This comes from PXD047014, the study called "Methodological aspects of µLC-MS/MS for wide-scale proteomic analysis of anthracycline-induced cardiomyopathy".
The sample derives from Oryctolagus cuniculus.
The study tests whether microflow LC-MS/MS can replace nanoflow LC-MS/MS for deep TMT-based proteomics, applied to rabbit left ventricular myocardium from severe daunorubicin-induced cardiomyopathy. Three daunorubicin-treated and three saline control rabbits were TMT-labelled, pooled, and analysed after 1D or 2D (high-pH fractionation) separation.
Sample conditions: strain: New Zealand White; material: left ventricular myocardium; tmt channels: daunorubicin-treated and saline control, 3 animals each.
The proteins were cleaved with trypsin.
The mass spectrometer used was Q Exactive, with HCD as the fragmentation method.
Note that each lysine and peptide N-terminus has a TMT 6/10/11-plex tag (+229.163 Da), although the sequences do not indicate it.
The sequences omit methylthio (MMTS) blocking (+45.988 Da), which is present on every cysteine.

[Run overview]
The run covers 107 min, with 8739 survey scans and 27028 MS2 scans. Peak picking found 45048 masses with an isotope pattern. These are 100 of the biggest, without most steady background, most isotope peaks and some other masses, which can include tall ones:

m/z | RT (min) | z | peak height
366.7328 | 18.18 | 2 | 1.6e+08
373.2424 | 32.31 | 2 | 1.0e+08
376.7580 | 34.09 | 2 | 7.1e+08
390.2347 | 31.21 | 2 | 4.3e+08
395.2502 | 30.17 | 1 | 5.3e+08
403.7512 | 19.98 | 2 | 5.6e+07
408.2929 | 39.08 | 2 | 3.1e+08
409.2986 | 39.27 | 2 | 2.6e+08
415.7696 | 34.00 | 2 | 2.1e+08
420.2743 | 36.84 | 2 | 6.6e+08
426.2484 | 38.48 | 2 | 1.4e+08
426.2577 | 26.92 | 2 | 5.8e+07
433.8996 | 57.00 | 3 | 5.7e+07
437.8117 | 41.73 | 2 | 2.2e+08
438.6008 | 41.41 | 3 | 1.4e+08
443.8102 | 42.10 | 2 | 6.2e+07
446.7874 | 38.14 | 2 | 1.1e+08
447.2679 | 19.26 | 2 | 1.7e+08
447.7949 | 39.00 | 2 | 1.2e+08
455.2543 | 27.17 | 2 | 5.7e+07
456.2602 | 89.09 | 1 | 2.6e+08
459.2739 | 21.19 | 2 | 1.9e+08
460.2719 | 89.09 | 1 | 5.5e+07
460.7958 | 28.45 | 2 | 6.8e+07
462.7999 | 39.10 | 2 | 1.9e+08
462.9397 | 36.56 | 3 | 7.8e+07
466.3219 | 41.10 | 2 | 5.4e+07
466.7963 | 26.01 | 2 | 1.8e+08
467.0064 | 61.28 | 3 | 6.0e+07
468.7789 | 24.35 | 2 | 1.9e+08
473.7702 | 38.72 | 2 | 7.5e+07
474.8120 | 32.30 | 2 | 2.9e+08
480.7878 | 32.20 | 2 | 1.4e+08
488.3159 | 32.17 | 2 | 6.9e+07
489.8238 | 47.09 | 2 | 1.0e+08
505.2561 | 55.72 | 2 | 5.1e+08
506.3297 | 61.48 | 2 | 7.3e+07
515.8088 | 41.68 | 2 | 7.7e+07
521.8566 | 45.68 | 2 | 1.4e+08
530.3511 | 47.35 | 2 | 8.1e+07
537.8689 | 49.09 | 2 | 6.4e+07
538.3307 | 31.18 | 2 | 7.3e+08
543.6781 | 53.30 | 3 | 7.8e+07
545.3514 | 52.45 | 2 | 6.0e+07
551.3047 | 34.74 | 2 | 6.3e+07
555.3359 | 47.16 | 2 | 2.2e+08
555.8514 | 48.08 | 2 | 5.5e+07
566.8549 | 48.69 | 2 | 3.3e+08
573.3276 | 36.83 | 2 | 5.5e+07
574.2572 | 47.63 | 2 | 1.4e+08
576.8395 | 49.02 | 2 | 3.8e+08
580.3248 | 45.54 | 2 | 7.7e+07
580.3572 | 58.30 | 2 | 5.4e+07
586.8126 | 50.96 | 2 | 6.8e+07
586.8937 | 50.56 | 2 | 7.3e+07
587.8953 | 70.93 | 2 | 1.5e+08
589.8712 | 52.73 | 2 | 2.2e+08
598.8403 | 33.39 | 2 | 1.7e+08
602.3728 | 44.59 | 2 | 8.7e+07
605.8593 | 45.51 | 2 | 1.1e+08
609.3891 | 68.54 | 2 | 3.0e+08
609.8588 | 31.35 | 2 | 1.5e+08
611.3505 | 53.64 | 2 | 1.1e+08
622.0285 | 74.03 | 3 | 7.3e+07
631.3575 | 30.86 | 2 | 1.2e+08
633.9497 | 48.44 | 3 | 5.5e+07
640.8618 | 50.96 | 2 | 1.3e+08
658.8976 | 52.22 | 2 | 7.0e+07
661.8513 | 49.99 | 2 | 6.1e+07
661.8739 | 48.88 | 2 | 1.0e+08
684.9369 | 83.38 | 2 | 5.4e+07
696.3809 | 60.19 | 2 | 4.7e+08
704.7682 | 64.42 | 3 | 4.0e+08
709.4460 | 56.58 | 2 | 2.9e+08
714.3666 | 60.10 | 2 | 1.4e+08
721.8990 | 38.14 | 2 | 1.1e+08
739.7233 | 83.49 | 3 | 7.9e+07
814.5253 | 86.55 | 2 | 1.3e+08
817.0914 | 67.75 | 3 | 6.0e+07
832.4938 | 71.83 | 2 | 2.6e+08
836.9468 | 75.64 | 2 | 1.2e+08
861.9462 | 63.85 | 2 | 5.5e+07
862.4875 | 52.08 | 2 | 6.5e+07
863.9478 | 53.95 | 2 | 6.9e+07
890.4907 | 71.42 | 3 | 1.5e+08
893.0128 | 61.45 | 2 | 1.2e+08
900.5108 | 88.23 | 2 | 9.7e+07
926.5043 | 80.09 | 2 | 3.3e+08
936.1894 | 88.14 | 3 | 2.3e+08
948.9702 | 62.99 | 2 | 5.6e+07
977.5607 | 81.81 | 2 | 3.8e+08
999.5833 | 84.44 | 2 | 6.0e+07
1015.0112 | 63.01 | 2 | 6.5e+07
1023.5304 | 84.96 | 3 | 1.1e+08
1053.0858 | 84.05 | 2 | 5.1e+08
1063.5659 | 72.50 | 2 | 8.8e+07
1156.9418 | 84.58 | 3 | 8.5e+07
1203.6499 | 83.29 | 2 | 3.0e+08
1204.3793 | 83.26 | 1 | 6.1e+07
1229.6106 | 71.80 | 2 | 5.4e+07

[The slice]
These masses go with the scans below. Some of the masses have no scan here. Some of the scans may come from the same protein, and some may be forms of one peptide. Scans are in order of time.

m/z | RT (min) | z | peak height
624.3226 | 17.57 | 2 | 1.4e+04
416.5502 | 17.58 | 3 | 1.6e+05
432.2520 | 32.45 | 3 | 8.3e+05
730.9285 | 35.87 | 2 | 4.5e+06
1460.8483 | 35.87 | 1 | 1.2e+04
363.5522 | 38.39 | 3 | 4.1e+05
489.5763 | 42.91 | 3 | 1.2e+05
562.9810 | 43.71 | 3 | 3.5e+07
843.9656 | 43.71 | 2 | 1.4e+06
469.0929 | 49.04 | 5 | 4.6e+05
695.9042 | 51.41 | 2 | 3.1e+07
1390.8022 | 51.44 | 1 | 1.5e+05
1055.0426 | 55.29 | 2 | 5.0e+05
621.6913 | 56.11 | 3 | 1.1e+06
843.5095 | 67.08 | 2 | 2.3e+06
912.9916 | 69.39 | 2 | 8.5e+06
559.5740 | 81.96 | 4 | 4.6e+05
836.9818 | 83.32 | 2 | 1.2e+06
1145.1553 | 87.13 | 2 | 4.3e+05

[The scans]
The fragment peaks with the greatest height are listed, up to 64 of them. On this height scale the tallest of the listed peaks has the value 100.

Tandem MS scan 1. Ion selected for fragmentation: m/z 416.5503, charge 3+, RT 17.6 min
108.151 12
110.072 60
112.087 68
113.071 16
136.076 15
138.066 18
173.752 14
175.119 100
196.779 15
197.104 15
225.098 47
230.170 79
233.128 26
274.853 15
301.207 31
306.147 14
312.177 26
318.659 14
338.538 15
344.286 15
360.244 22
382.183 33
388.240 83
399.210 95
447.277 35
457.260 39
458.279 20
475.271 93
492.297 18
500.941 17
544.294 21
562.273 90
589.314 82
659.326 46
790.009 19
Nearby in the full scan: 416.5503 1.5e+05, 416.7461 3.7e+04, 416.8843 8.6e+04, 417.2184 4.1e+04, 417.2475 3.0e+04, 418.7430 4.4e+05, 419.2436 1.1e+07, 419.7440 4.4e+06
Match: ASSNPYSHR
P(correct): 99%
Protein: Protein FAM162A (FAM162A, G1SI31)
Marked peaks:
108.151 12 unassigned
110.072 60 Imm-H
112.087 68 Imm-R-NH3
113.071 16 unassigned
136.076 15 Imm-Y
138.066 18 unassigned
173.752 14 unassigned
175.119 100 y1+
196.779 15 unassigned
197.104 15 internal-SH-CO
225.098 47 internal-SH
230.170 79 whole tag
233.128 26 unassigned
274.853 15 unassigned
301.207 31 b1+
306.147 14 unassigned
312.177 26 y2+
318.659 14 unassigned
338.538 15 unassigned
344.286 15 unassigned
360.244 22 a2+
382.183 33 y3-NH3+
388.240 83 b2+
399.210 95 y3+
447.277 35 a3+
457.260 39 b3-H2O+
458.279 20 unassigned
475.271 93 b3+
492.297 18 unassigned
500.941 17 unassigned
544.294 21 unassigned
562.273 90 y4+
589.314 82 b4+
659.326 46 y5+
790.009 19 unassigned

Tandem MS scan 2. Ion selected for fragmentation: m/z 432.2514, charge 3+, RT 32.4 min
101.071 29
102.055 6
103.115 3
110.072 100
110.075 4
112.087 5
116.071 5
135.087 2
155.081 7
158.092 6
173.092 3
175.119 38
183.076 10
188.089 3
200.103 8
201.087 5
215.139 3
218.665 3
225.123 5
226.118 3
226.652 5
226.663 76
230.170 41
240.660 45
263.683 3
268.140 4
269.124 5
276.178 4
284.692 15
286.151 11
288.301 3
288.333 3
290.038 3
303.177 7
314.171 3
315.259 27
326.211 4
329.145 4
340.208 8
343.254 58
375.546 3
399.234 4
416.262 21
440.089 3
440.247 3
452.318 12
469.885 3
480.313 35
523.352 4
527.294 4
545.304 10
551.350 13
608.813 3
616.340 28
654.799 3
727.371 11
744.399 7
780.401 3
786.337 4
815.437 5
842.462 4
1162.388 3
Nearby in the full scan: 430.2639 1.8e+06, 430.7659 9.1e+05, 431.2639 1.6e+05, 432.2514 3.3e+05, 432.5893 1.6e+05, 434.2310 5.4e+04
Match: LHAQAELQR
P(correct): 99%
Protein: Syncoilin, intermediate filament protein (SYNC, G1SEE1)
Marked peaks:
101.071 29 Imm-Q
102.055 6 Imm-E
103.115 3 unassigned
110.072 100 Imm-H
110.075 4 unassigned
112.087 5 Imm-R-NH3
116.071 5 unassigned
135.087 2 unassigned
155.081 7 unassigned
158.092 6 y1-NH3+
173.092 3 internal-AE-CO
175.119 38 y1+
183.076 10 internal-AE-H2O
188.089 3 unassigned
200.103 8 internal-AQ
201.087 5 internal-AE
215.139 3 unassigned
218.665 3 unassigned
225.123 5 unassigned
226.118 3 unassigned
226.652 5 unassigned
226.663 76 unassigned
230.170 41 whole tag
240.660 45 b2++
263.683 3 unassigned
268.140 4 unassigned
269.124 5 unassigned
276.178 4 b3++
284.692 15 unassigned
286.151 11 y2-NH3+
288.301 3 unassigned
288.333 3 unassigned
290.038 3 unassigned
303.177 7 y2+
314.171 3 internal-AEL
315.259 27 a1+
326.211 4 unassigned
329.145 4 internal-QAE
340.208 8 b4++
343.254 58 b1+
375.546 3 unassigned
399.234 4 y3-NH3+
416.262 21 y3+
440.089 3 unassigned
440.247 3 b6++
452.318 12 a2+
469.885 3 unassigned
480.313 35 b2+
523.352 4 a3+
527.294 4 y4-H2O+
545.304 10 y4+
551.350 13 b3+
608.813 3 unassigned
616.340 28 y5+
654.799 3 unassigned
727.371 11 y6-NH3+
744.399 7 y6+
780.401 3 unassigned
786.337 4 unassigned
815.437 5 y7+
842.462 4 unassigned
1162.388 3 unassigned

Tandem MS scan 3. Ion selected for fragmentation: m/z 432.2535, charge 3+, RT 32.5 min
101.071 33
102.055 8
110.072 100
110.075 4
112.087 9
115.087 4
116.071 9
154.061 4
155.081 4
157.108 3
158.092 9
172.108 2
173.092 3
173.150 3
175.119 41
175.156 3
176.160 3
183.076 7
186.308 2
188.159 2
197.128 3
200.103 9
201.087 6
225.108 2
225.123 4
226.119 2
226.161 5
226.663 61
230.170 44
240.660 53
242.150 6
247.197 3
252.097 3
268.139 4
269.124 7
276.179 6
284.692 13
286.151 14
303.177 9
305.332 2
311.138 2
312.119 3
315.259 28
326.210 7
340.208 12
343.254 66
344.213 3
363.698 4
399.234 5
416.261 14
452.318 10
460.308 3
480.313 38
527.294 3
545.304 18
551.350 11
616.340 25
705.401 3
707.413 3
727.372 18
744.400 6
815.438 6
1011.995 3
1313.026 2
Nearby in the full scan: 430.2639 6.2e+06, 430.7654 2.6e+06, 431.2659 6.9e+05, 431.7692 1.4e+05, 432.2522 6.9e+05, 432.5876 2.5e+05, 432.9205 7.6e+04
The same precursor as scan 2 and at about the same time. The peaks in common include that scan's b4++, y1+, y2+, y3+, y4+, y5+, y6+ and y7+.
Match: LHAQAELQR
P(correct): 99%
Protein: Syncoilin, intermediate filament protein (SYNC, G1SEE1)
Marked peaks:
101.071 33 Imm-Q
102.055 8 Imm-E
110.072 100 Imm-H
110.075 4 unassigned
112.087 9 Imm-R-NH3
115.087 4 unassigned
116.071 9 unassigned
154.061 4 unassigned
155.081 4 unassigned
157.108 3 y1-H2O+
158.092 9 y1-NH3+
172.108 2 internal-AQ-CO
173.092 3 internal-AE-CO
173.150 3 unassigned
175.119 41 y1+
175.156 3 unassigned
176.160 3 unassigned
183.076 7 internal-AE-H2O
186.308 2 unassigned
188.159 2 unassigned
197.128 3 unassigned
200.103 9 internal-AQ
201.087 6 internal-AE
225.108 2 unassigned
225.123 4 unassigned
226.119 2 unassigned
226.161 5 unassigned
226.663 61 unassigned
230.170 44 whole tag
240.660 53 b2++
242.150 6 internal-LQ
247.197 3 unassigned
252.097 3 unassigned
268.139 4 unassigned
269.124 7 unassigned
276.179 6 b3++
284.692 13 unassigned
286.151 14 y2-NH3+
303.177 9 y2+
305.332 2 unassigned
311.138 2 unassigned
312.119 3 unassigned
315.259 28 a1+
326.210 7 unassigned
340.208 12 b4++
343.254 66 b1+
344.213 3 unassigned
363.698 4 y6-H2O++
399.234 5 y3-NH3+
416.261 14 y3+
452.318 10 a2+
460.308 3 unassigned
480.313 38 b2+
527.294 3 y4-H2O+
545.304 18 y4+
551.350 11 b3+
616.340 25 y5+
705.401 3 unassigned
707.413 3 unassigned
727.372 18 y6-NH3+
744.400 6 y6+
815.438 6 y7+
1011.995 3 unassigned
1313.026 2 unassigned

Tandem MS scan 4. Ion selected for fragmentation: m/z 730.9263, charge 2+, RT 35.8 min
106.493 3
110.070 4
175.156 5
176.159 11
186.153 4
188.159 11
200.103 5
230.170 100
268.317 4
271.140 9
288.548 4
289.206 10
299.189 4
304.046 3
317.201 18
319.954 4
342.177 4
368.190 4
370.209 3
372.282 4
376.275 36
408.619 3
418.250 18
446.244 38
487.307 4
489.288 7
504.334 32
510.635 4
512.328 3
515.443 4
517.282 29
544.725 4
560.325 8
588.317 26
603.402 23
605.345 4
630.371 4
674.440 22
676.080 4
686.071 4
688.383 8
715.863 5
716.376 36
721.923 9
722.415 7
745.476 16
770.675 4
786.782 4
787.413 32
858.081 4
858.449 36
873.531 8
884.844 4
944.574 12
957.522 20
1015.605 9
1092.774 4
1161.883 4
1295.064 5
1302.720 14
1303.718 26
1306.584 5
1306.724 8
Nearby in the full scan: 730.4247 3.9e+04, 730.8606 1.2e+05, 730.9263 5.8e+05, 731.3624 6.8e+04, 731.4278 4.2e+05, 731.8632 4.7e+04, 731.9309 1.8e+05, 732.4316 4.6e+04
Match: SEAAQAAVQK
P(correct): 99%
Protein: Very long-chain specific acyl-CoA dehydrogenase, mitochondrial (ACADVL, G1TLK9)
Marked peaks:
106.493 3 unassigned
110.070 4 unassigned
175.156 5 unassigned
176.159 11 unassigned
186.153 4 unassigned
188.159 11 unassigned
200.103 5 internal-AQ
230.170 100 whole tag
268.317 4 unassigned
271.140 9 internal-AAQ
288.548 4 unassigned
289.206 10 a1+
299.189 4 unassigned
304.046 3 unassigned
317.201 18 b1+
319.954 4 unassigned
342.177 4 internal-AAQA
368.190 4 unassigned
370.209 3 internal-QAAV
372.282 4 unassigned
376.275 36 y1+
408.619 3 unassigned
418.250 18 a2+
446.244 38 b2+
487.307 4 y2-NH3+
489.288 7 a3+
504.334 32 y2+
510.635 4 unassigned
512.328 3 unassigned
515.443 4 unassigned
517.282 29 b3+
544.725 4 unassigned
560.325 8 a4+
588.317 26 b4+
603.402 23 y3+
605.345 4 unassigned
630.371 4 unassigned
674.440 22 y4+
676.080 4 unassigned
686.071 4 unassigned
688.383 8 a5+
715.863 5 unassigned
716.376 36 b5+
721.923 9 parent-H2O++
722.415 7 parent-NH3++
745.476 16 y5+
770.675 4 unassigned
786.782 4 unassigned
787.413 32 b6+
858.081 4 unassigned
858.449 36 b7+
873.531 8 y6+
884.844 4 unassigned
944.574 12 y7+
957.522 20 b8+
1015.605 9 y8+
1092.774 4 unassigned
1161.883 4 unassigned
1295.064 5 unassigned
1302.720 14 unassigned
1303.718 26 unassigned
1306.584 5 unassigned
1306.724 8 unassigned

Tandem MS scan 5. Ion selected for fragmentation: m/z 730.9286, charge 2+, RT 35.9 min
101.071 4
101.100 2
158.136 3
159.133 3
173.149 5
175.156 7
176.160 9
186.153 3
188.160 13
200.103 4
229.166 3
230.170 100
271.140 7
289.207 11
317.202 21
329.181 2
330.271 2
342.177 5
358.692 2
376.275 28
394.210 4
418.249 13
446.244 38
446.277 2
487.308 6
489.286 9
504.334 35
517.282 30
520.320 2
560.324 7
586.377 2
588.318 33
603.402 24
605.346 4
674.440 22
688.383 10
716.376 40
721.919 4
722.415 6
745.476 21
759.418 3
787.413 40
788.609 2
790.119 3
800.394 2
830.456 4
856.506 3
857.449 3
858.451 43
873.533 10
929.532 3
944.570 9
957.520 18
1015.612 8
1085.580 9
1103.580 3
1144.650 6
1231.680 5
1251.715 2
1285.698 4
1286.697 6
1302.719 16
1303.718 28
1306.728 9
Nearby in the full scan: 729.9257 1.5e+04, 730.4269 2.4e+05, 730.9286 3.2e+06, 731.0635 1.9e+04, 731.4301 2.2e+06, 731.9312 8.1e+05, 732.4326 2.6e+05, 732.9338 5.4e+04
The same precursor as scan 4 and at about the same time. Recurring here: that scan's y1+, y2+, y3+, y4+, y5+, y6+, y7+ and y8+.
Match: SEAAQAAVQK
P(correct): 99%
Protein: Very long-chain specific acyl-CoA dehydrogenase, mitochondrial (ACADVL, G1TLK9)
Marked peaks:
101.071 4 Imm-Q
101.100 2 unassigned
158.136 3 unassigned
159.133 3 unassigned
173.149 5 unassigned
175.156 7 unassigned
176.160 9 unassigned
186.153 3 unassigned
188.160 13 unassigned
200.103 4 internal-AQ
229.166 3 unassigned
230.170 100 whole tag
271.140 7 internal-AAQ
289.207 11 a1+
317.202 21 b1+
329.181 2 unassigned
330.271 2 unassigned
342.177 5 internal-AAQA
358.692 2 unassigned
376.275 28 y1+
394.210 4 unassigned
418.249 13 a2+
446.244 38 b2+
446.277 2 unassigned
487.308 6 y2-NH3+
489.286 9 a3+
504.334 35 y2+
517.282 30 b3+
520.320 2 unassigned
560.324 7 a4+
586.377 2 y3-NH3+
588.318 33 b4+
603.402 24 y3+
605.346 4 unassigned
674.440 22 y4+
688.383 10 a5+
716.376 40 b5+
721.919 4 parent-H2O++
722.415 6 parent-NH3++
745.476 21 y5+
759.418 3 a6+
787.413 40 b6+
788.609 2 unassigned
790.119 3 unassigned
800.394 2 unassigned
830.456 4 a7+
856.506 3 y6-NH3+
857.449 3 unassigned
858.451 43 b7+
873.533 10 y6+
929.532 3 unassigned
944.570 9 y7+
957.520 18 b8+
1015.612 8 y8+
1085.580 9 b9+
1103.580 3 unassigned
1144.650 6 y9+
1231.680 5 unassigned
1251.715 2 unassigned
1285.698 4 unassigned
1286.697 6 unassigned
1302.719 16 unassigned
1303.718 28 unassigned
1306.728 9 unassigned

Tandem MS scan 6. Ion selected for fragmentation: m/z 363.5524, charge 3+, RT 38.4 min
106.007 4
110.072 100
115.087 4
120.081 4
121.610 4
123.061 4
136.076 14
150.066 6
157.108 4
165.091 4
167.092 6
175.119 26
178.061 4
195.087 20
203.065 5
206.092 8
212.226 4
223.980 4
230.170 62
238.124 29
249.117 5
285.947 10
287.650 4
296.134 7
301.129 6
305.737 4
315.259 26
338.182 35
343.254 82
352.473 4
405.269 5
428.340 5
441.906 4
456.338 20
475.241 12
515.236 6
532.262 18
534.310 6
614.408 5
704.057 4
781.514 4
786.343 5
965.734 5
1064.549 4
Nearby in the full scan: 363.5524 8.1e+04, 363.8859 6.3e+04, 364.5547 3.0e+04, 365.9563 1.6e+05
Match: LLTGHYR
P(correct): 99%
Protein: Signal recognition particle receptor subunit beta (SRPRB, G1STG2)
Marked peaks:
106.007 4 unassigned
110.072 100 Imm-H
115.087 4 unassigned
120.081 4 unassigned
121.610 4 unassigned
123.061 4 unassigned
136.076 14 Imm-Y
150.066 6 unassigned
157.108 4 y1-H2O+
165.091 4 unassigned
167.092 6 internal-GH-CO
175.119 26 y1+
178.061 4 unassigned
195.087 20 internal-GH
203.065 5 unassigned
206.092 8 unassigned
212.226 4 unassigned
223.980 4 unassigned
230.170 62 whole tag
238.124 29 y3++
249.117 5 unassigned
285.947 10 unassigned
287.650 4 unassigned
296.134 7 internal-TGH
301.129 6 internal-HY
305.737 4 unassigned
315.259 26 a1+
338.182 35 y2+
343.254 82 b1+
352.473 4 unassigned
405.269 5 unassigned
428.340 5 a2+
441.906 4 unassigned
456.338 20 b2+
475.241 12 y3+
515.236 6 y4-NH3+
532.262 18 y4+
534.310 6 unassigned
614.408 5 b4+
704.057 4 unassigned
781.514 4 unassigned
786.343 5 unassigned
965.734 5 unassigned
1064.549 4 unassigned

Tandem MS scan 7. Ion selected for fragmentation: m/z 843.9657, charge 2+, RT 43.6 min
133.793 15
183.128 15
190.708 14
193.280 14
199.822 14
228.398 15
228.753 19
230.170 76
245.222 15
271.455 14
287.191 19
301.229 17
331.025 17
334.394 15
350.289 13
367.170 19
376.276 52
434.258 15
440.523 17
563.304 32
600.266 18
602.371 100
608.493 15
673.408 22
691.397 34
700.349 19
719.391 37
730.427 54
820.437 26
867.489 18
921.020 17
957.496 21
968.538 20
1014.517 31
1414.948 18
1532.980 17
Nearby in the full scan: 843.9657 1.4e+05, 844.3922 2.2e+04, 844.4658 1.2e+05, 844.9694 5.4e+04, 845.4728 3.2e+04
Match: GFEGVTHGAPEK
P(correct): 99%
Protein: Very long-chain specific acyl-CoA dehydrogenase, mitochondrial (ACADVL, G1TLK9)
Marked peaks:
133.793 15 unassigned
183.128 15 unassigned
190.708 14 unassigned
193.280 14 unassigned
199.822 14 unassigned
228.398 15 unassigned
228.753 19 unassigned
230.170 76 whole tag
245.222 15 unassigned
271.455 14 unassigned
287.191 19 b1+
301.229 17 unassigned
331.025 17 unassigned
334.394 15 unassigned
350.289 13 unassigned
367.170 19 internal-THGA
376.276 52 y1+
434.258 15 b2+
440.523 17 unassigned
563.304 32 b3+
600.266 18 unassigned
602.371 100 y3+
608.493 15 unassigned
673.408 22 y4+
691.397 34 a5+
700.349 19 unassigned
719.391 37 b5+
730.427 54 y5+
820.437 26 b6+
867.489 18 y6+
921.020 17 unassigned
957.496 21 b7+
968.538 20 y7+
1014.517 31 b8+
1414.948 18 unassigned
1532.980 17 unassigned

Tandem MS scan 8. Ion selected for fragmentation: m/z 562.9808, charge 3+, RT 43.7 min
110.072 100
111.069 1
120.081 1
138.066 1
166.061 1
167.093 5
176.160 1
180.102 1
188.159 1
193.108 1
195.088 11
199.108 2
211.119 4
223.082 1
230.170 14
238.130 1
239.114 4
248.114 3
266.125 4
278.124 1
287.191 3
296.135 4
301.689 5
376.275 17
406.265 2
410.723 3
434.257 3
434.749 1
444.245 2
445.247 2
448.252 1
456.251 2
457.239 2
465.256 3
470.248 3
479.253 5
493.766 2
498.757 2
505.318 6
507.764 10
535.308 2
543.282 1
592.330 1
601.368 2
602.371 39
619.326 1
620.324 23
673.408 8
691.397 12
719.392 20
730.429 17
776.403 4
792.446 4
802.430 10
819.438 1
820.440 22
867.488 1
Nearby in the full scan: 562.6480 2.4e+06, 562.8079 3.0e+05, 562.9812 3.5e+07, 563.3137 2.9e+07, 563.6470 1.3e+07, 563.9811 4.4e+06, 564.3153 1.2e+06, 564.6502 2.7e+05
Same neutral mass as scan 7, at another charge and at about the same time. Recurring here: that scan's b2+, b5+, b6+, y1+, y3+, y4+, y5+ and y6+.
Match: GFEGVTHGAPEK
P(correct): 99%
Protein: Very long-chain specific acyl-CoA dehydrogenase, mitochondrial (ACADVL, G1TLK9)
Marked peaks:
110.072 100 Imm-H
111.069 1 unassigned
120.081 1 Imm-F
138.066 1 unassigned
166.061 1 unassigned
167.093 5 internal-HG-CO
176.160 1 unassigned
180.102 1 unassigned
188.159 1 unassigned
193.108 1 unassigned
195.088 11 internal-HG
199.108 2 unassigned
211.119 4 internal-TH-CO
223.082 1 unassigned
230.170 14 whole tag
238.130 1 unassigned
239.114 4 internal-TH
248.114 3 unassigned
266.125 4 internal-HGA
278.124 1 internal-THG-H2O
287.191 3 b1+
296.135 4 internal-THG
301.689 5 y3++
376.275 17 y1+
406.265 2 a2+
410.723 3 unassigned
434.257 3 b2+
434.749 1 unassigned
444.245 2 unassigned
445.247 2 unassigned
448.252 1 unassigned
456.251 2 unassigned
457.239 2 unassigned
465.256 3 unassigned
470.248 3 b7-H2O++
479.253 5 b7++
493.766 2 unassigned
498.757 2 b8-H2O++
505.318 6 y2+
507.764 10 b8++
535.308 2 a3+
543.282 1 b9++
592.330 1 a4+
601.368 2 unassigned
602.371 39 y3+
619.326 1 unassigned
620.324 23 b4+
673.408 8 y4+
691.397 12 a5+
719.392 20 b5+
730.429 17 y5+
776.403 4 unassigned
792.446 4 a6+
802.430 10 b6-H2O+
819.438 1 unassigned
820.440 22 b6+
867.488 1 y6+

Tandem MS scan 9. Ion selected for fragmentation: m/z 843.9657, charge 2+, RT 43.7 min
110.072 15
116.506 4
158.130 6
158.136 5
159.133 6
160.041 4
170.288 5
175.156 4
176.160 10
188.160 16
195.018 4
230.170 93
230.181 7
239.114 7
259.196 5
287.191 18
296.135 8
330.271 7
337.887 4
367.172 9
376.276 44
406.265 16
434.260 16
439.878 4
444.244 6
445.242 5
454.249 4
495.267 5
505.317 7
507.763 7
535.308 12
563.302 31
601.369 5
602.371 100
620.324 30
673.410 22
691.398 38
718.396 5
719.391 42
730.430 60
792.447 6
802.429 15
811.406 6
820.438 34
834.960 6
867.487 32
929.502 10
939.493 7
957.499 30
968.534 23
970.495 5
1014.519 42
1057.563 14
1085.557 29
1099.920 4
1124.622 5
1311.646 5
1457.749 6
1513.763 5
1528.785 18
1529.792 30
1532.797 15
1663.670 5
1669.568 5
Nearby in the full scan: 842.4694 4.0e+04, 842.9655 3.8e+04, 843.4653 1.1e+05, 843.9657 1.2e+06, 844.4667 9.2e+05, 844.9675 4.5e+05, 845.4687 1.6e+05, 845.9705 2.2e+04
Same precursor as scan 7 and at about the same time. Shared peaks include scan 7's b7+, b8+, y1+, y3+, y4+, y5+, y6+ and y7+.
Match: GFEGVTHGAPEK
P(correct): 99%
Protein: Very long-chain specific acyl-CoA dehydrogenase, mitochondrial (ACADVL, G1TLK9)
Marked peaks:
110.072 15 Imm-H
116.506 4 unassigned
158.130 6 unassigned
158.136 5 unassigned
159.133 6 unassigned
160.041 4 unassigned
170.288 5 unassigned
175.156 4 unassigned
176.160 10 unassigned
188.160 16 unassigned
195.018 4 unassigned
230.170 93 whole tag
230.181 7 unassigned
239.114 7 internal-TH
259.196 5 a1+
287.191 18 b1+
296.135 8 internal-THG
330.271 7 unassigned
337.887 4 unassigned
367.172 9 internal-THGA
376.276 44 y1+
406.265 16 a2+
434.260 16 b2+
439.878 4 unassigned
444.244 6 unassigned
445.242 5 unassigned
454.249 4 unassigned
495.267 5 unassigned
505.317 7 y2+
507.763 7 b8++
535.308 12 a3+
563.302 31 b3+
601.369 5 unassigned
602.371 100 y3+
620.324 30 b4+
673.410 22 y4+
691.398 38 a5+
718.396 5 unassigned
719.391 42 b5+
730.430 60 y5+
792.447 6 a6+
802.429 15 b6-H2O+
811.406 6 unassigned
820.438 34 b6+
834.960 6 parent-H2O++
867.487 32 y6+
929.502 10 a7+
939.493 7 b7-H2O+
957.499 30 b7+
968.534 23 y7+
970.495 5 unassigned
1014.519 42 b8+
1057.563 14 a9+
1085.557 29 b9+
1099.920 4 unassigned
1124.622 5 y9+
1311.646 5 b11+
1457.749 6 unassigned
1513.763 5 unassigned
1528.785 18 unassigned
1529.792 30 unassigned
1532.797 15 unassigned
1663.670 5 unassigned
1669.568 5 unassigned

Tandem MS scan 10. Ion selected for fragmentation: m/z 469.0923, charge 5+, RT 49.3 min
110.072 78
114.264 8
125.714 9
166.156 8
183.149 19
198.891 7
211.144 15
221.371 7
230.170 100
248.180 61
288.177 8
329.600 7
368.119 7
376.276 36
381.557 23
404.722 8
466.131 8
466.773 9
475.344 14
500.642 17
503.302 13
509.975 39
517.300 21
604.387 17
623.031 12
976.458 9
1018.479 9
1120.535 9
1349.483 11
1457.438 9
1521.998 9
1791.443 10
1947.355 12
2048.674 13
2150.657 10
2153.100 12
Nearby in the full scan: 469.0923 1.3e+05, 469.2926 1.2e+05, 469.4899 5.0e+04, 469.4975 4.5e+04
Match: unknown

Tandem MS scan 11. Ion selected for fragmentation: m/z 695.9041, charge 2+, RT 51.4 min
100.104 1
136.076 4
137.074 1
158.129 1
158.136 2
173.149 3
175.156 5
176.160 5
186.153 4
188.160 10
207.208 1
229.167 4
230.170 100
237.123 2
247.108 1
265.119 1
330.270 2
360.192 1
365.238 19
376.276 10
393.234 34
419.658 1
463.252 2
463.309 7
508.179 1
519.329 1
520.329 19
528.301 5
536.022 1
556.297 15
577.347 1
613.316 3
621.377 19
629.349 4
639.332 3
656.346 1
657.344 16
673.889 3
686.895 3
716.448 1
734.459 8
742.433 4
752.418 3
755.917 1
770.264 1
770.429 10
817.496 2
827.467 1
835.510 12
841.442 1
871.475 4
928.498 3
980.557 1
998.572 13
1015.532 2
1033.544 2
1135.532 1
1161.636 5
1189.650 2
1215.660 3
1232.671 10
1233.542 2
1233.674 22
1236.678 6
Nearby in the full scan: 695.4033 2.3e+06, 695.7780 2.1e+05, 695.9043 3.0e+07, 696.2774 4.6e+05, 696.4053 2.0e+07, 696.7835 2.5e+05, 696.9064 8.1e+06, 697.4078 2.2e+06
Match: YYTLTGSK
P(correct): 99%
Protein: Very long-chain specific acyl-CoA dehydrogenase, mitochondrial (ACADVL, G1TLK9)
Marked peaks:
100.104 1 unassigned
136.076 4 Imm-Y
137.074 1 unassigned
158.129 1 unassigned
158.136 2 unassigned
173.149 3 unassigned
175.156 5 unassigned
176.160 5 unassigned
186.153 4 unassigned
188.160 10 unassigned
207.208 1 unassigned
229.167 4 unassigned
230.170 100 whole tag
237.123 2 internal-YT-CO
247.108 1 internal-YT-H2O
265.119 1 internal-YT
330.270 2 unassigned
360.192 1 unassigned
365.238 19 a1+
376.276 10 y1+
393.234 34 b1+
419.658 1 unassigned
463.252 2 unassigned
463.309 7 y2+
508.179 1 unassigned
519.329 1 unassigned
520.329 19 y3+
528.301 5 a2+
536.022 1 unassigned
556.297 15 b2+
577.347 1 unassigned
613.316 3 unassigned
621.377 19 y4+
629.349 4 a3+
639.332 3 b3-H2O+
656.346 1 unassigned
657.344 16 b3+
673.889 3 unassigned
686.895 3 parent-H2O++
716.448 1 y5-H2O+
734.459 8 y5+
742.433 4 a4+
752.418 3 b4-H2O+
755.917 1 unassigned
770.264 1 unassigned
770.429 10 b4+
817.496 2 y6-H2O+
827.467 1 unassigned
835.510 12 y6+
841.442 1 unassigned
871.475 4 b5+
928.498 3 b6+
980.557 1 y7-H2O+
998.572 13 y7+
1015.532 2 b7+
1033.544 2 unassigned
1135.532 1 unassigned
1161.636 5 unassigned
1189.650 2 unassigned
1215.660 3 unassigned
1232.671 10 unassigned
1233.542 2 unassigned
1233.674 22 unassigned
1236.678 6 unassigned

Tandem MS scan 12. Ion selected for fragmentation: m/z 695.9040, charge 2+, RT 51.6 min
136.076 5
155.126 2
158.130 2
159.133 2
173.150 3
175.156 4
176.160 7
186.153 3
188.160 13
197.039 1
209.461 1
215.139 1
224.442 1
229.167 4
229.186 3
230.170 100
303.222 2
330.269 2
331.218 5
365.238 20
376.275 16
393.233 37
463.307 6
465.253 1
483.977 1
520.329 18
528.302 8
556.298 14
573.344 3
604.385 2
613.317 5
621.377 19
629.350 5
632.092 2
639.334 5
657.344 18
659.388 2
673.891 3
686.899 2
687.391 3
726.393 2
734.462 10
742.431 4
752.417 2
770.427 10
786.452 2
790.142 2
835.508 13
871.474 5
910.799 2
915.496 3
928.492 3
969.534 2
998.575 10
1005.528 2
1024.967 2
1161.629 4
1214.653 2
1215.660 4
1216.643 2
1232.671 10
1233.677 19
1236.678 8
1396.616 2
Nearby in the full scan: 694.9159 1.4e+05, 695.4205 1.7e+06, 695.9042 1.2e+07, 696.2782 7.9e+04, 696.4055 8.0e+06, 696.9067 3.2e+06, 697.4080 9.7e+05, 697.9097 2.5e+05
The same precursor as scan 11 and at about the same time. Shared peaks include that scan's b6+, y1+, y2+, y3+, y4+, y5+, y6+ and y7+.
Match: YYTLTGSK
P(correct): 99%
Protein: Very long-chain specific acyl-CoA dehydrogenase, mitochondrial (ACADVL, G1TLK9)
Marked peaks:
136.076 5 Imm-Y
155.126 2 unassigned
158.130 2 unassigned
159.133 2 unassigned
173.150 3 unassigned
175.156 4 unassigned
176.160 7 unassigned
186.153 3 unassigned
188.160 13 unassigned
197.039 1 unassigned
209.461 1 unassigned
215.139 1 internal-TL
224.442 1 unassigned
229.167 4 unassigned
229.186 3 unassigned
230.170 100 whole tag
303.222 2 unassigned
330.269 2 unassigned
331.218 5 unassigned
365.238 20 a1+
376.275 16 y1+
393.233 37 b1+
463.307 6 y2+
465.253 1 unassigned
483.977 1 unassigned
520.329 18 y3+
528.302 8 a2+
556.298 14 b2+
573.344 3 unassigned
604.385 2 unassigned
613.317 5 unassigned
621.377 19 y4+
629.350 5 a3+
632.092 2 unassigned
639.334 5 b3-H2O+
657.344 18 b3+
659.388 2 unassigned
673.891 3 unassigned
686.899 2 parent-H2O++
687.391 3 parent-NH3++
726.393 2 unassigned
734.462 10 y5+
742.431 4 a4+
752.417 2 b4-H2O+
770.427 10 b4+
786.452 2 unassigned
790.142 2 unassigned
835.508 13 y6+
871.474 5 b5+
910.799 2 unassigned
915.496 3 unassigned
928.492 3 b6+
969.534 2 unassigned
998.575 10 y7+
1005.528 2 unassigned
1024.967 2 unassigned
1161.629 4 unassigned
1214.653 2 unassigned
1215.660 4 unassigned
1216.643 2 unassigned
1232.671 10 unassigned
1233.677 19 unassigned
1236.678 8 unassigned
1396.616 2 unassigned

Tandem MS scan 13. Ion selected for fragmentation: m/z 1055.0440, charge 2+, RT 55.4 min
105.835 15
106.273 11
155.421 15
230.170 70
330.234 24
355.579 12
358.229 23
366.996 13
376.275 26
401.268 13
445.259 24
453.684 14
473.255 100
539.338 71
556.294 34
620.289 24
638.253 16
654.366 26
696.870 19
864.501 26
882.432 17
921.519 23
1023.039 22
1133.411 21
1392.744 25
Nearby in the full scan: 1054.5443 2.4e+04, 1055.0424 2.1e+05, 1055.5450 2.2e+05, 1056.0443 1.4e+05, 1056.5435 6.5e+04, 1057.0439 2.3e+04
Match: unassigned

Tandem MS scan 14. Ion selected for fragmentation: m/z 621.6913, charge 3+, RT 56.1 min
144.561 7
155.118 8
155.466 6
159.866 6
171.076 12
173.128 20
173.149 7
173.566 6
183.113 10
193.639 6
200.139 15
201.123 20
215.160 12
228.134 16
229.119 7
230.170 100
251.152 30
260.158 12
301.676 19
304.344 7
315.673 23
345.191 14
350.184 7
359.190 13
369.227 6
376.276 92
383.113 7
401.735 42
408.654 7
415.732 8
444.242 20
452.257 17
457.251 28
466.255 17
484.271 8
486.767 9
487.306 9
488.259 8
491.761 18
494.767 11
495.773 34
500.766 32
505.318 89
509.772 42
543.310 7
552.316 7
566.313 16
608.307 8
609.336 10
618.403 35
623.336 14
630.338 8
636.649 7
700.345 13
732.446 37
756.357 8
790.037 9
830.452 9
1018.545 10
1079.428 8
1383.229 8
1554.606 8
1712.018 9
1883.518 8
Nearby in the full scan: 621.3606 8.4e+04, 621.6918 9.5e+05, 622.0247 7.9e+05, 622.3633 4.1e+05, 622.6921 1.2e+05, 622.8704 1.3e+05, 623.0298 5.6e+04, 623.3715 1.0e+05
Match: RN(+0.98)ESLTSLNLEK
P(correct): 99%
Protein: Protein FAM162A (FAM162A, G1SI31)
Marked peaks:
144.561 7 unassigned
155.118 8 unassigned
155.466 6 unassigned
159.866 6 unassigned
171.076 12 unassigned
173.128 20 internal-SL-CO
173.149 7 unassigned
173.566 6 unassigned
183.113 10 internal-SL-H2O
193.639 6 b1++
200.139 15 internal-LN-CO
201.123 20 internal-SL
215.160 12 unassigned
228.134 16 internal-LN
229.119 7 unassigned
230.170 100 whole tag
251.152 30 b2++
260.158 12 unassigned
301.676 19 unassigned
304.344 7 unassigned
315.673 23 b3++
345.191 14 unassigned
350.184 7 b4-H2O++
359.190 13 b4++
369.227 6 unassigned
376.276 92 y1+
383.113 7 unassigned
401.735 42 unassigned
408.654 7 unassigned
415.732 8 b5++
444.242 20 unassigned
452.257 17 unassigned
457.251 28 b6-H2O++
466.255 17 b6++
484.271 8 b2-NH3+
486.767 9 unassigned
487.306 9 y2-H2O+
488.259 8 unassigned
491.761 18 unassigned
494.767 11 unassigned
495.773 34 unassigned
500.766 32 b7-H2O++
505.318 89 y2+
509.772 42 b7++
543.310 7 unassigned
552.316 7 unassigned
566.313 16 b8++
608.307 8 unassigned
609.336 10 unassigned
618.403 35 y3+
623.336 14 b9++
630.338 8 b3+
636.649 7 unassigned
700.345 13 b4-NH3+
732.446 37 y4+
756.357 8 unassigned
790.037 9 unassigned
830.452 9 b5+
1018.545 10 b7+
1079.428 8 unassigned
1383.229 8 unassigned
1554.606 8 unassigned
1712.018 9 unassigned
1883.518 8 unassigned

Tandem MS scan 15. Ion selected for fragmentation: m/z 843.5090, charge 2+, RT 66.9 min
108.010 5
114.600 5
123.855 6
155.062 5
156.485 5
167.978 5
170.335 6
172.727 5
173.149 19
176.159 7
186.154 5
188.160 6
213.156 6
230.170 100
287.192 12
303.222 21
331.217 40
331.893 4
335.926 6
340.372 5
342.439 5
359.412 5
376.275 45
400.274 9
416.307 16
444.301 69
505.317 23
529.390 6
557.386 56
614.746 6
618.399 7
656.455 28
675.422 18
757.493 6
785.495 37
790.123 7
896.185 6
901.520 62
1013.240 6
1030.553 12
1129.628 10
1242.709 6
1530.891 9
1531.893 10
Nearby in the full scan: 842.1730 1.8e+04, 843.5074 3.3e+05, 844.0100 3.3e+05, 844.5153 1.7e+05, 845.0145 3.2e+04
Match: TLIVEPEGIEK
P(correct): 99%
Protein: Alpha-2-macroglobulin (G1U6R8)
Marked peaks:
108.010 5 unassigned
114.600 5 unassigned
123.855 6 unassigned
155.062 5 unassigned
156.485 5 unassigned
167.978 5 unassigned
170.335 6 unassigned
172.727 5 unassigned
173.149 19 unassigned
176.159 7 unassigned
186.154 5 unassigned
188.160 6 unassigned
213.156 6 unassigned
230.170 100 whole tag
287.192 12 unassigned
303.222 21 a1+
331.217 40 b1+
331.893 4 unassigned
335.926 6 unassigned
340.372 5 unassigned
342.439 5 unassigned
359.412 5 unassigned
376.275 45 y1+
400.274 9 unassigned
416.307 16 a2+
444.301 69 b2+
505.317 23 y2+
529.390 6 a3+
557.386 56 b3+
614.746 6 unassigned
618.399 7 y3+
656.455 28 b4+
675.422 18 y4+
757.493 6 unassigned
785.495 37 b5+
790.123 7 unassigned
896.185 6 unassigned
901.520 62 y6+
1013.240 6 unassigned
1030.553 12 y7+
1129.628 10 y8+
1242.709 6 y9+
1530.891 9 unassigned
1531.893 10 unassigned

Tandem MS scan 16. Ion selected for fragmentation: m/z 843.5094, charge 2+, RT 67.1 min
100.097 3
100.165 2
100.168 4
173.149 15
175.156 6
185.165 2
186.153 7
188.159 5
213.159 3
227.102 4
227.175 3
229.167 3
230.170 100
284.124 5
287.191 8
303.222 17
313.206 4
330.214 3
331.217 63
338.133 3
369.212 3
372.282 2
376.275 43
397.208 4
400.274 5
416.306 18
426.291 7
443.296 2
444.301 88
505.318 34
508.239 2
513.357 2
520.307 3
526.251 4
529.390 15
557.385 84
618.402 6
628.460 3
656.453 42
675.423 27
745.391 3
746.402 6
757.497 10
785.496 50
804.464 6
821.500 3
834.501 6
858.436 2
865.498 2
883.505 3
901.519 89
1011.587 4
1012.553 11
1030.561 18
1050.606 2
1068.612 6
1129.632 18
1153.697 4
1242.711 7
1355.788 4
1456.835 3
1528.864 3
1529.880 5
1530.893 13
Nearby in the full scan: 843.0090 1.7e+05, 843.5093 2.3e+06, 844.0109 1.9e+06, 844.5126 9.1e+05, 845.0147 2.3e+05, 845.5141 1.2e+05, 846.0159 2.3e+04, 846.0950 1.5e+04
The same precursor as scan 15 and at about the same time. Shared peaks include scan 15's y1+, y2+, y3+, y4+, y6+, y7+, y8+ and y9+.
Match: TLIVEPEGIEK
P(correct): 99%
Protein: Alpha-2-macroglobulin (G1U6R8)
Marked peaks:
100.097 3 unassigned
100.165 2 unassigned
100.168 4 unassigned
173.149 15 unassigned
175.156 6 unassigned
185.165 2 internal-IV-CO
186.153 7 unassigned
188.159 5 unassigned
213.159 3 internal-IV
227.102 4 internal-EP
227.175 3 internal-LI
229.167 3 unassigned
230.170 100 whole tag
284.124 5 internal-PEG
287.191 8 unassigned
303.222 17 a1+
313.206 4 unassigned
330.214 3 unassigned
331.217 63 b1+
338.133 3 unassigned
369.212 3 unassigned
372.282 2 unassigned
376.275 43 y1+
397.208 4 internal-PEGI
400.274 5 unassigned
416.306 18 a2+
426.291 7 b2-H2O+
443.296 2 unassigned
444.301 88 b2+
505.318 34 y2+
508.239 2 unassigned
513.357 2 unassigned
520.307 3 unassigned
526.251 4 internal-PEGIE
529.390 15 a3+
557.385 84 b3+
618.402 6 y3+
628.460 3 a4+
656.453 42 b4+
675.423 27 y4+
745.391 3 unassigned
746.402 6 unassigned
757.497 10 a5+
785.496 50 b5+
804.464 6 y5+
821.500 3 unassigned
834.501 6 parent-H2O++
858.436 2 unassigned
865.498 2 unassigned
883.505 3 y6-H2O+
901.519 89 y6+
1011.587 4 b7+
1012.553 11 y7-H2O+
1030.561 18 y7+
1050.606 2 b8-H2O+
1068.612 6 b8+
1129.632 18 y8+
1153.697 4 unassigned
1242.711 7 y9+
1355.788 4 y10+
1456.835 3 unassigned
1528.864 3 unassigned
1529.880 5 unassigned
1530.893 13 unassigned

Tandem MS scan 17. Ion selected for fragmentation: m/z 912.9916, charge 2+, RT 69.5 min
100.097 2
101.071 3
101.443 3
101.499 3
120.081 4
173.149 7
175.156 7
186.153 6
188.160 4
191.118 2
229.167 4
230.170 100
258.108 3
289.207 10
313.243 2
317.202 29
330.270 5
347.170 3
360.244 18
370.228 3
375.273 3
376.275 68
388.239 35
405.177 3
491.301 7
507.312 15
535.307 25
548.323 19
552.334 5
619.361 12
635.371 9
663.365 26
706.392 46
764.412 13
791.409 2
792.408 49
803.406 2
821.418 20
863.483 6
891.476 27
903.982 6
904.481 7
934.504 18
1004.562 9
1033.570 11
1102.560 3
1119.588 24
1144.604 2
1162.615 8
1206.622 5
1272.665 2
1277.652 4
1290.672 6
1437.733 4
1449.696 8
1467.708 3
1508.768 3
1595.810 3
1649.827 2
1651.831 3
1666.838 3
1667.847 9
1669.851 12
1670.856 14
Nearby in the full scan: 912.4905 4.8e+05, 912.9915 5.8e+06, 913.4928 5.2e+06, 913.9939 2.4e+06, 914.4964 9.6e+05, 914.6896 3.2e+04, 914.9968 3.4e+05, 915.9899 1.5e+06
Match: SAFQEVLDSAGDK
P(correct): 99%
Protein: Thioredoxin (TXN, P08628)
Marked peaks:
100.097 2 unassigned
101.071 3 Imm-Q
101.443 3 unassigned
101.499 3 unassigned
120.081 4 Imm-F
173.149 7 unassigned
175.156 7 unassigned
186.153 6 unassigned
188.160 4 unassigned
191.118 2 unassigned
229.167 4 unassigned
230.170 100 whole tag
258.108 3 internal-QE
289.207 10 a1+
313.243 2 unassigned
317.202 29 b1+
330.270 5 unassigned
347.170 3 internal-AFQ
360.244 18 a2+
370.228 3 b2-H2O+
375.273 3 unassigned
376.275 68 y1+
388.239 35 b2+
405.177 3 internal-FQE
491.301 7 y2+
507.312 15 a3+
535.307 25 b3+
548.323 19 y3+
552.334 5 unassigned
619.361 12 y4+
635.371 9 a4+
663.365 26 b4+
706.392 46 y5+
764.412 13 a5+
791.409 2 unassigned
792.408 49 b5+
803.406 2 y6-H2O+
821.418 20 y6+
863.483 6 a6+
891.476 27 b6+
903.982 6 parent-H2O++
904.481 7 parent-NH3++
934.504 18 y7+
1004.562 9 b7+
1033.570 11 y8+
1102.560 3 b8-NH3+
1119.588 24 b8+
1144.604 2 y9-H2O+
1162.615 8 y9+
1206.622 5 b9+
1272.665 2 y10-H2O+
1277.652 4 b10+
1290.672 6 y10+
1437.733 4 y11+
1449.696 8 b12+
1467.708 3 unassigned
1508.768 3 y12+
1595.810 3 unassigned
1649.827 2 unassigned
1651.831 3 unassigned
1666.838 3 unassigned
1667.847 9 unassigned
1669.851 12 unassigned
1670.856 14 unassigned

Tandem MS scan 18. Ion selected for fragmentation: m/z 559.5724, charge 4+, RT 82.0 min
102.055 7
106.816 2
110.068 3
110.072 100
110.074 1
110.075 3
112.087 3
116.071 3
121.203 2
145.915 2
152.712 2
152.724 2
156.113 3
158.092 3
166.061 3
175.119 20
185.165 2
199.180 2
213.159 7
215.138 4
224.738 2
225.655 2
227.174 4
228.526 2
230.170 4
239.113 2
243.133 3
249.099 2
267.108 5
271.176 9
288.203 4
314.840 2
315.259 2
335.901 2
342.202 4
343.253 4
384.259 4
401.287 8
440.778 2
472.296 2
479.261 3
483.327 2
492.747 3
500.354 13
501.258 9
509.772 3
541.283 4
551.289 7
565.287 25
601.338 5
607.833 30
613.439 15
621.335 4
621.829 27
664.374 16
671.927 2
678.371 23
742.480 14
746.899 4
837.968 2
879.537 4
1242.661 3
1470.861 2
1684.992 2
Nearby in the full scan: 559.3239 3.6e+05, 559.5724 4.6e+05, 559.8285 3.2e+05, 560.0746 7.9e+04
Match: LEEERDQLIHELVLLR as its M+1 isotope
P(correct): 99%
Protein: Syncoilin, intermediate filament protein (SYNC, G1SEE1)
Marked peaks:
102.055 7 Imm-E
106.816 2 unassigned
110.068 3 unassigned
110.072 100 Imm-H
110.074 1 unassigned
110.075 3 unassigned
112.087 3 Imm-R-NH3
116.071 3 unassigned
121.203 2 unassigned
145.915 2 unassigned
152.712 2 unassigned
152.724 2 unassigned
156.113 3 unassigned
158.092 3 y1-NH3+
166.061 3 unassigned
175.119 20 y1+
185.165 2 internal-LV-CO
199.180 2 internal-LI-CO
213.159 7 internal-LV
215.138 4 internal-EL-CO
224.738 2 unassigned
225.655 2 unassigned
227.174 4 internal-LI
228.526 2 unassigned
230.170 4 whole tag
239.113 2 internal-HE-CO
243.133 3 internal-EL
249.099 2 internal-HE-H2O
267.108 5 internal-HE
271.176 9 y2-NH3+
288.203 4 y2+
314.840 2 unassigned
315.259 2 a1+
335.901 2 unassigned
342.202 4 internal-ELV
343.253 4 b1+
384.259 4 y3-NH3+
401.287 8 y3+
440.778 2 unassigned
472.296 2 b2+
479.261 3 internal-HELV
483.327 2 y4-NH3+
492.747 3 b6-NH3++
500.354 13 y4+
501.258 9 b6++
509.772 3 unassigned
541.283 4 b11+++
551.289 7 unassigned
565.287 25 b7++
601.338 5 b3+
607.833 30 unassigned
613.439 15 y5+
621.335 4 unassigned
621.829 27 b8++
664.374 16 unassigned
671.927 2 unassigned
678.371 23 b9++
742.480 14 y6+
746.899 4 b10++
837.968 2 unassigned
879.537 4 y7+
1242.661 3 b8+
1470.861 2 unassigned
1684.992 2 unassigned

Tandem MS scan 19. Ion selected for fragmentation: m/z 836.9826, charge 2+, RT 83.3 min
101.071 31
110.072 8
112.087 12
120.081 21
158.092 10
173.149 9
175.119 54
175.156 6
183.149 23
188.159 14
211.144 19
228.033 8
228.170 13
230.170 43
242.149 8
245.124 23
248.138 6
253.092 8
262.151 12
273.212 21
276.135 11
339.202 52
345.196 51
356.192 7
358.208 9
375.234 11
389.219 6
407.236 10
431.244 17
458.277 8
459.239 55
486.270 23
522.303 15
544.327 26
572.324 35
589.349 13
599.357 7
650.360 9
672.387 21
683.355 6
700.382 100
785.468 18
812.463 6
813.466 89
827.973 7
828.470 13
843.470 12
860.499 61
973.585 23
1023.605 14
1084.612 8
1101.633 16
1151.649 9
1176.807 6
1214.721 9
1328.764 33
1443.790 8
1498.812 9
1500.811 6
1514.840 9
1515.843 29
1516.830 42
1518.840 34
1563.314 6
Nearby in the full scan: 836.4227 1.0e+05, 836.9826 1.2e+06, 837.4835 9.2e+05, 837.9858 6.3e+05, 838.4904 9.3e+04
Match: DNLQLPLQFLSR
P(correct): 99%
Protein: NPC intracellular cholesterol transporter 1 (NPC1, U3KNR7)
Marked peaks:
101.071 31 Imm-Q
110.072 8 unassigned
112.087 12 Imm-R-NH3
120.081 21 Imm-F
158.092 10 y1-NH3+
173.149 9 unassigned
175.119 54 y1+
175.156 6 unassigned
183.149 23 internal-LP-CO
188.159 14 unassigned
211.144 19 internal-LP
228.033 8 unassigned
228.170 13 unassigned
230.170 43 whole tag
242.149 8 internal-LQ
245.124 23 y2-NH3+
248.138 6 internal-QF-CO
253.092 8 unassigned
262.151 12 y2+
273.212 21 unassigned
276.135 11 internal-QF
339.202 52 internal-QLP
345.196 51 b1+
356.192 7 internal-NLQ
358.208 9 y3-NH3+
375.234 11 y3+
389.219 6 internal-LQF
407.236 10 unassigned
431.244 17 a2+
458.277 8 unassigned
459.239 55 b2+
486.270 23 internal-PLQF
522.303 15 y4+
544.327 26 a3+
572.324 35 b3+
589.349 13 unassigned
599.357 7 y10-NH3++
650.360 9 y5+
672.387 21 a4+
683.355 6 b4-NH3+
700.382 100 b4+
785.468 18 a5+
812.463 6 unassigned
813.466 89 b5+
827.973 7 parent-H2O++
828.470 13 parent-NH3++
843.470 12 y7-NH3+
860.499 61 y7+
973.585 23 y8+
1023.605 14 b7+
1084.612 8 y9-NH3+
1101.633 16 y9+
1151.649 9 b8+
1176.807 6 unassigned
1214.721 9 y10+
1328.764 33 y11+
1443.790 8 unassigned
1498.812 9 unassigned
1500.811 6 unassigned
1514.840 9 unassigned
1515.843 29 unassigned
1516.830 42 unassigned
1518.840 34 unassigned
1563.314 6 unassigned

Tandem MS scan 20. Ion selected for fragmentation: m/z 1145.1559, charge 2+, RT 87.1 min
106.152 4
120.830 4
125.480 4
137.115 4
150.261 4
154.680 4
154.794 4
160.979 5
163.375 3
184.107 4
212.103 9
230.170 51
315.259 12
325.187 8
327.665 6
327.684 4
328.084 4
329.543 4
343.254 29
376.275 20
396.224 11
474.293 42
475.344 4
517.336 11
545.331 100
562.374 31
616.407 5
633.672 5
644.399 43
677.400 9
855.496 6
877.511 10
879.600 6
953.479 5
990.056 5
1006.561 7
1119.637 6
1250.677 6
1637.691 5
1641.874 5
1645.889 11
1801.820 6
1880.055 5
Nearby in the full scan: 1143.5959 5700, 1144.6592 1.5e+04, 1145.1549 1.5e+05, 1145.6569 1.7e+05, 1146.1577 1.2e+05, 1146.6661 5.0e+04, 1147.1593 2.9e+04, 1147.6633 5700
Match: LMAVPNLAMLETVDSVK
P(correct): 99%
Protein: Pyridoxal phosphate binding protein (G1TJW8)
Marked peaks:
106.152 4 unassigned
120.830 4 unassigned
125.480 4 unassigned
137.115 4 unassigned
150.261 4 unassigned
154.680 4 unassigned
154.794 4 unassigned
160.979 5 unassigned
163.375 3 unassigned
184.107 4 internal-PN-CO
212.103 9 internal-PN
230.170 51 whole tag
315.259 12 a1+
325.187 8 internal-PNL
327.665 6 unassigned
327.684 4 unassigned
328.084 4 unassigned
329.543 4 unassigned
343.254 29 b1+
376.275 20 y1+
396.224 11 internal-PNLA
474.293 42 b2+
475.344 4 y2+
517.336 11 a3+
545.331 100 b3+
562.374 31 y3+
616.407 5 a4+
633.672 5 unassigned
644.399 43 b4+
677.400 9 y4+
855.496 6 b6+
877.511 10 y6+
879.600 6 unassigned
953.479 5 unassigned
990.056 5 unassigned
1006.561 7 y7+
1119.637 6 y8+
1250.677 6 y9+
1637.691 5 unassigned
1641.874 5 unassigned
1645.889 11 y13+
1801.820 6 unassigned
1880.055 5 unassigned

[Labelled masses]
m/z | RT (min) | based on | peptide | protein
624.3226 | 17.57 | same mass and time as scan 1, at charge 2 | ASSNPYSHR | FAM162A
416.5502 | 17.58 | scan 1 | ASSNPYSHR | FAM162A
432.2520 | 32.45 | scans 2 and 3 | LHAQAELQR | SYNC
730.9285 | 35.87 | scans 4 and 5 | SEAAQAAVQK | ACADVL
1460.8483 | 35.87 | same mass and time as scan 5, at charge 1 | SEAAQAAVQK | ACADVL
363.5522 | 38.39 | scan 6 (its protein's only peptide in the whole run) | LLTGHYR | SRPRB (rests on one peptide)
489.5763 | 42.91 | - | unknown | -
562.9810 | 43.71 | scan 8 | GFEGVTHGAPEK | ACADVL
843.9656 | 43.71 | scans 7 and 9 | GFEGVTHGAPEK | ACADVL
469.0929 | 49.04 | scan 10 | unknown | -
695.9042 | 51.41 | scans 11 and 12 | YYTLTGSK | ACADVL
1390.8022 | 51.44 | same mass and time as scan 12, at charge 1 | YYTLTGSK | ACADVL
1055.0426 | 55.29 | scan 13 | unknown | -
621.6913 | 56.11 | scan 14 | RN(+0.98)ESLTSLNLEK | FAM162A
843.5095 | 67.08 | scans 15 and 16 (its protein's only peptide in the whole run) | TLIVEPEGIEK | Alpha-2-macroglobulin (G1U6R8) (rests on one peptide)
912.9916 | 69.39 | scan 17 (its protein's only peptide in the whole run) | SAFQEVLDSAGDK | TXN (rests on one peptide)
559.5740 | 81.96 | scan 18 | LEEERDQLIHELVLLR as its M+1 isotope | SYNC
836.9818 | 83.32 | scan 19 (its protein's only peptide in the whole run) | DNLQLPLQFLSR | NPC1 (rests on one peptide)
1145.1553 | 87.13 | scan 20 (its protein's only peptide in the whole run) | LMAVPNLAMLETVDSVK | Pyridoxal phosphate binding protein (G1TJW8) (rests on one peptide)

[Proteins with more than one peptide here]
- Scans 1 and 14: 2 peptides of Protein FAM162A (FAM162A, G1SI31). These scans cover residues 50-58 and 129-140 of its 155 residues.
- Scans 2, 3 and 18: 2 peptides of Syncoilin, intermediate filament protein (SYNC, G1SEE1). These scans cover residues 183-198 and 218-226 of its 475 residues.
- Scans 4, 5, 7, 8, 9, 11 and 12: 3 peptides of Very long-chain specific acyl-CoA dehydrogenase, mitochondrial (ACADVL, G1TLK9). These scans cover residues 42-51, 239-246 and 286-297 of its 654 residues.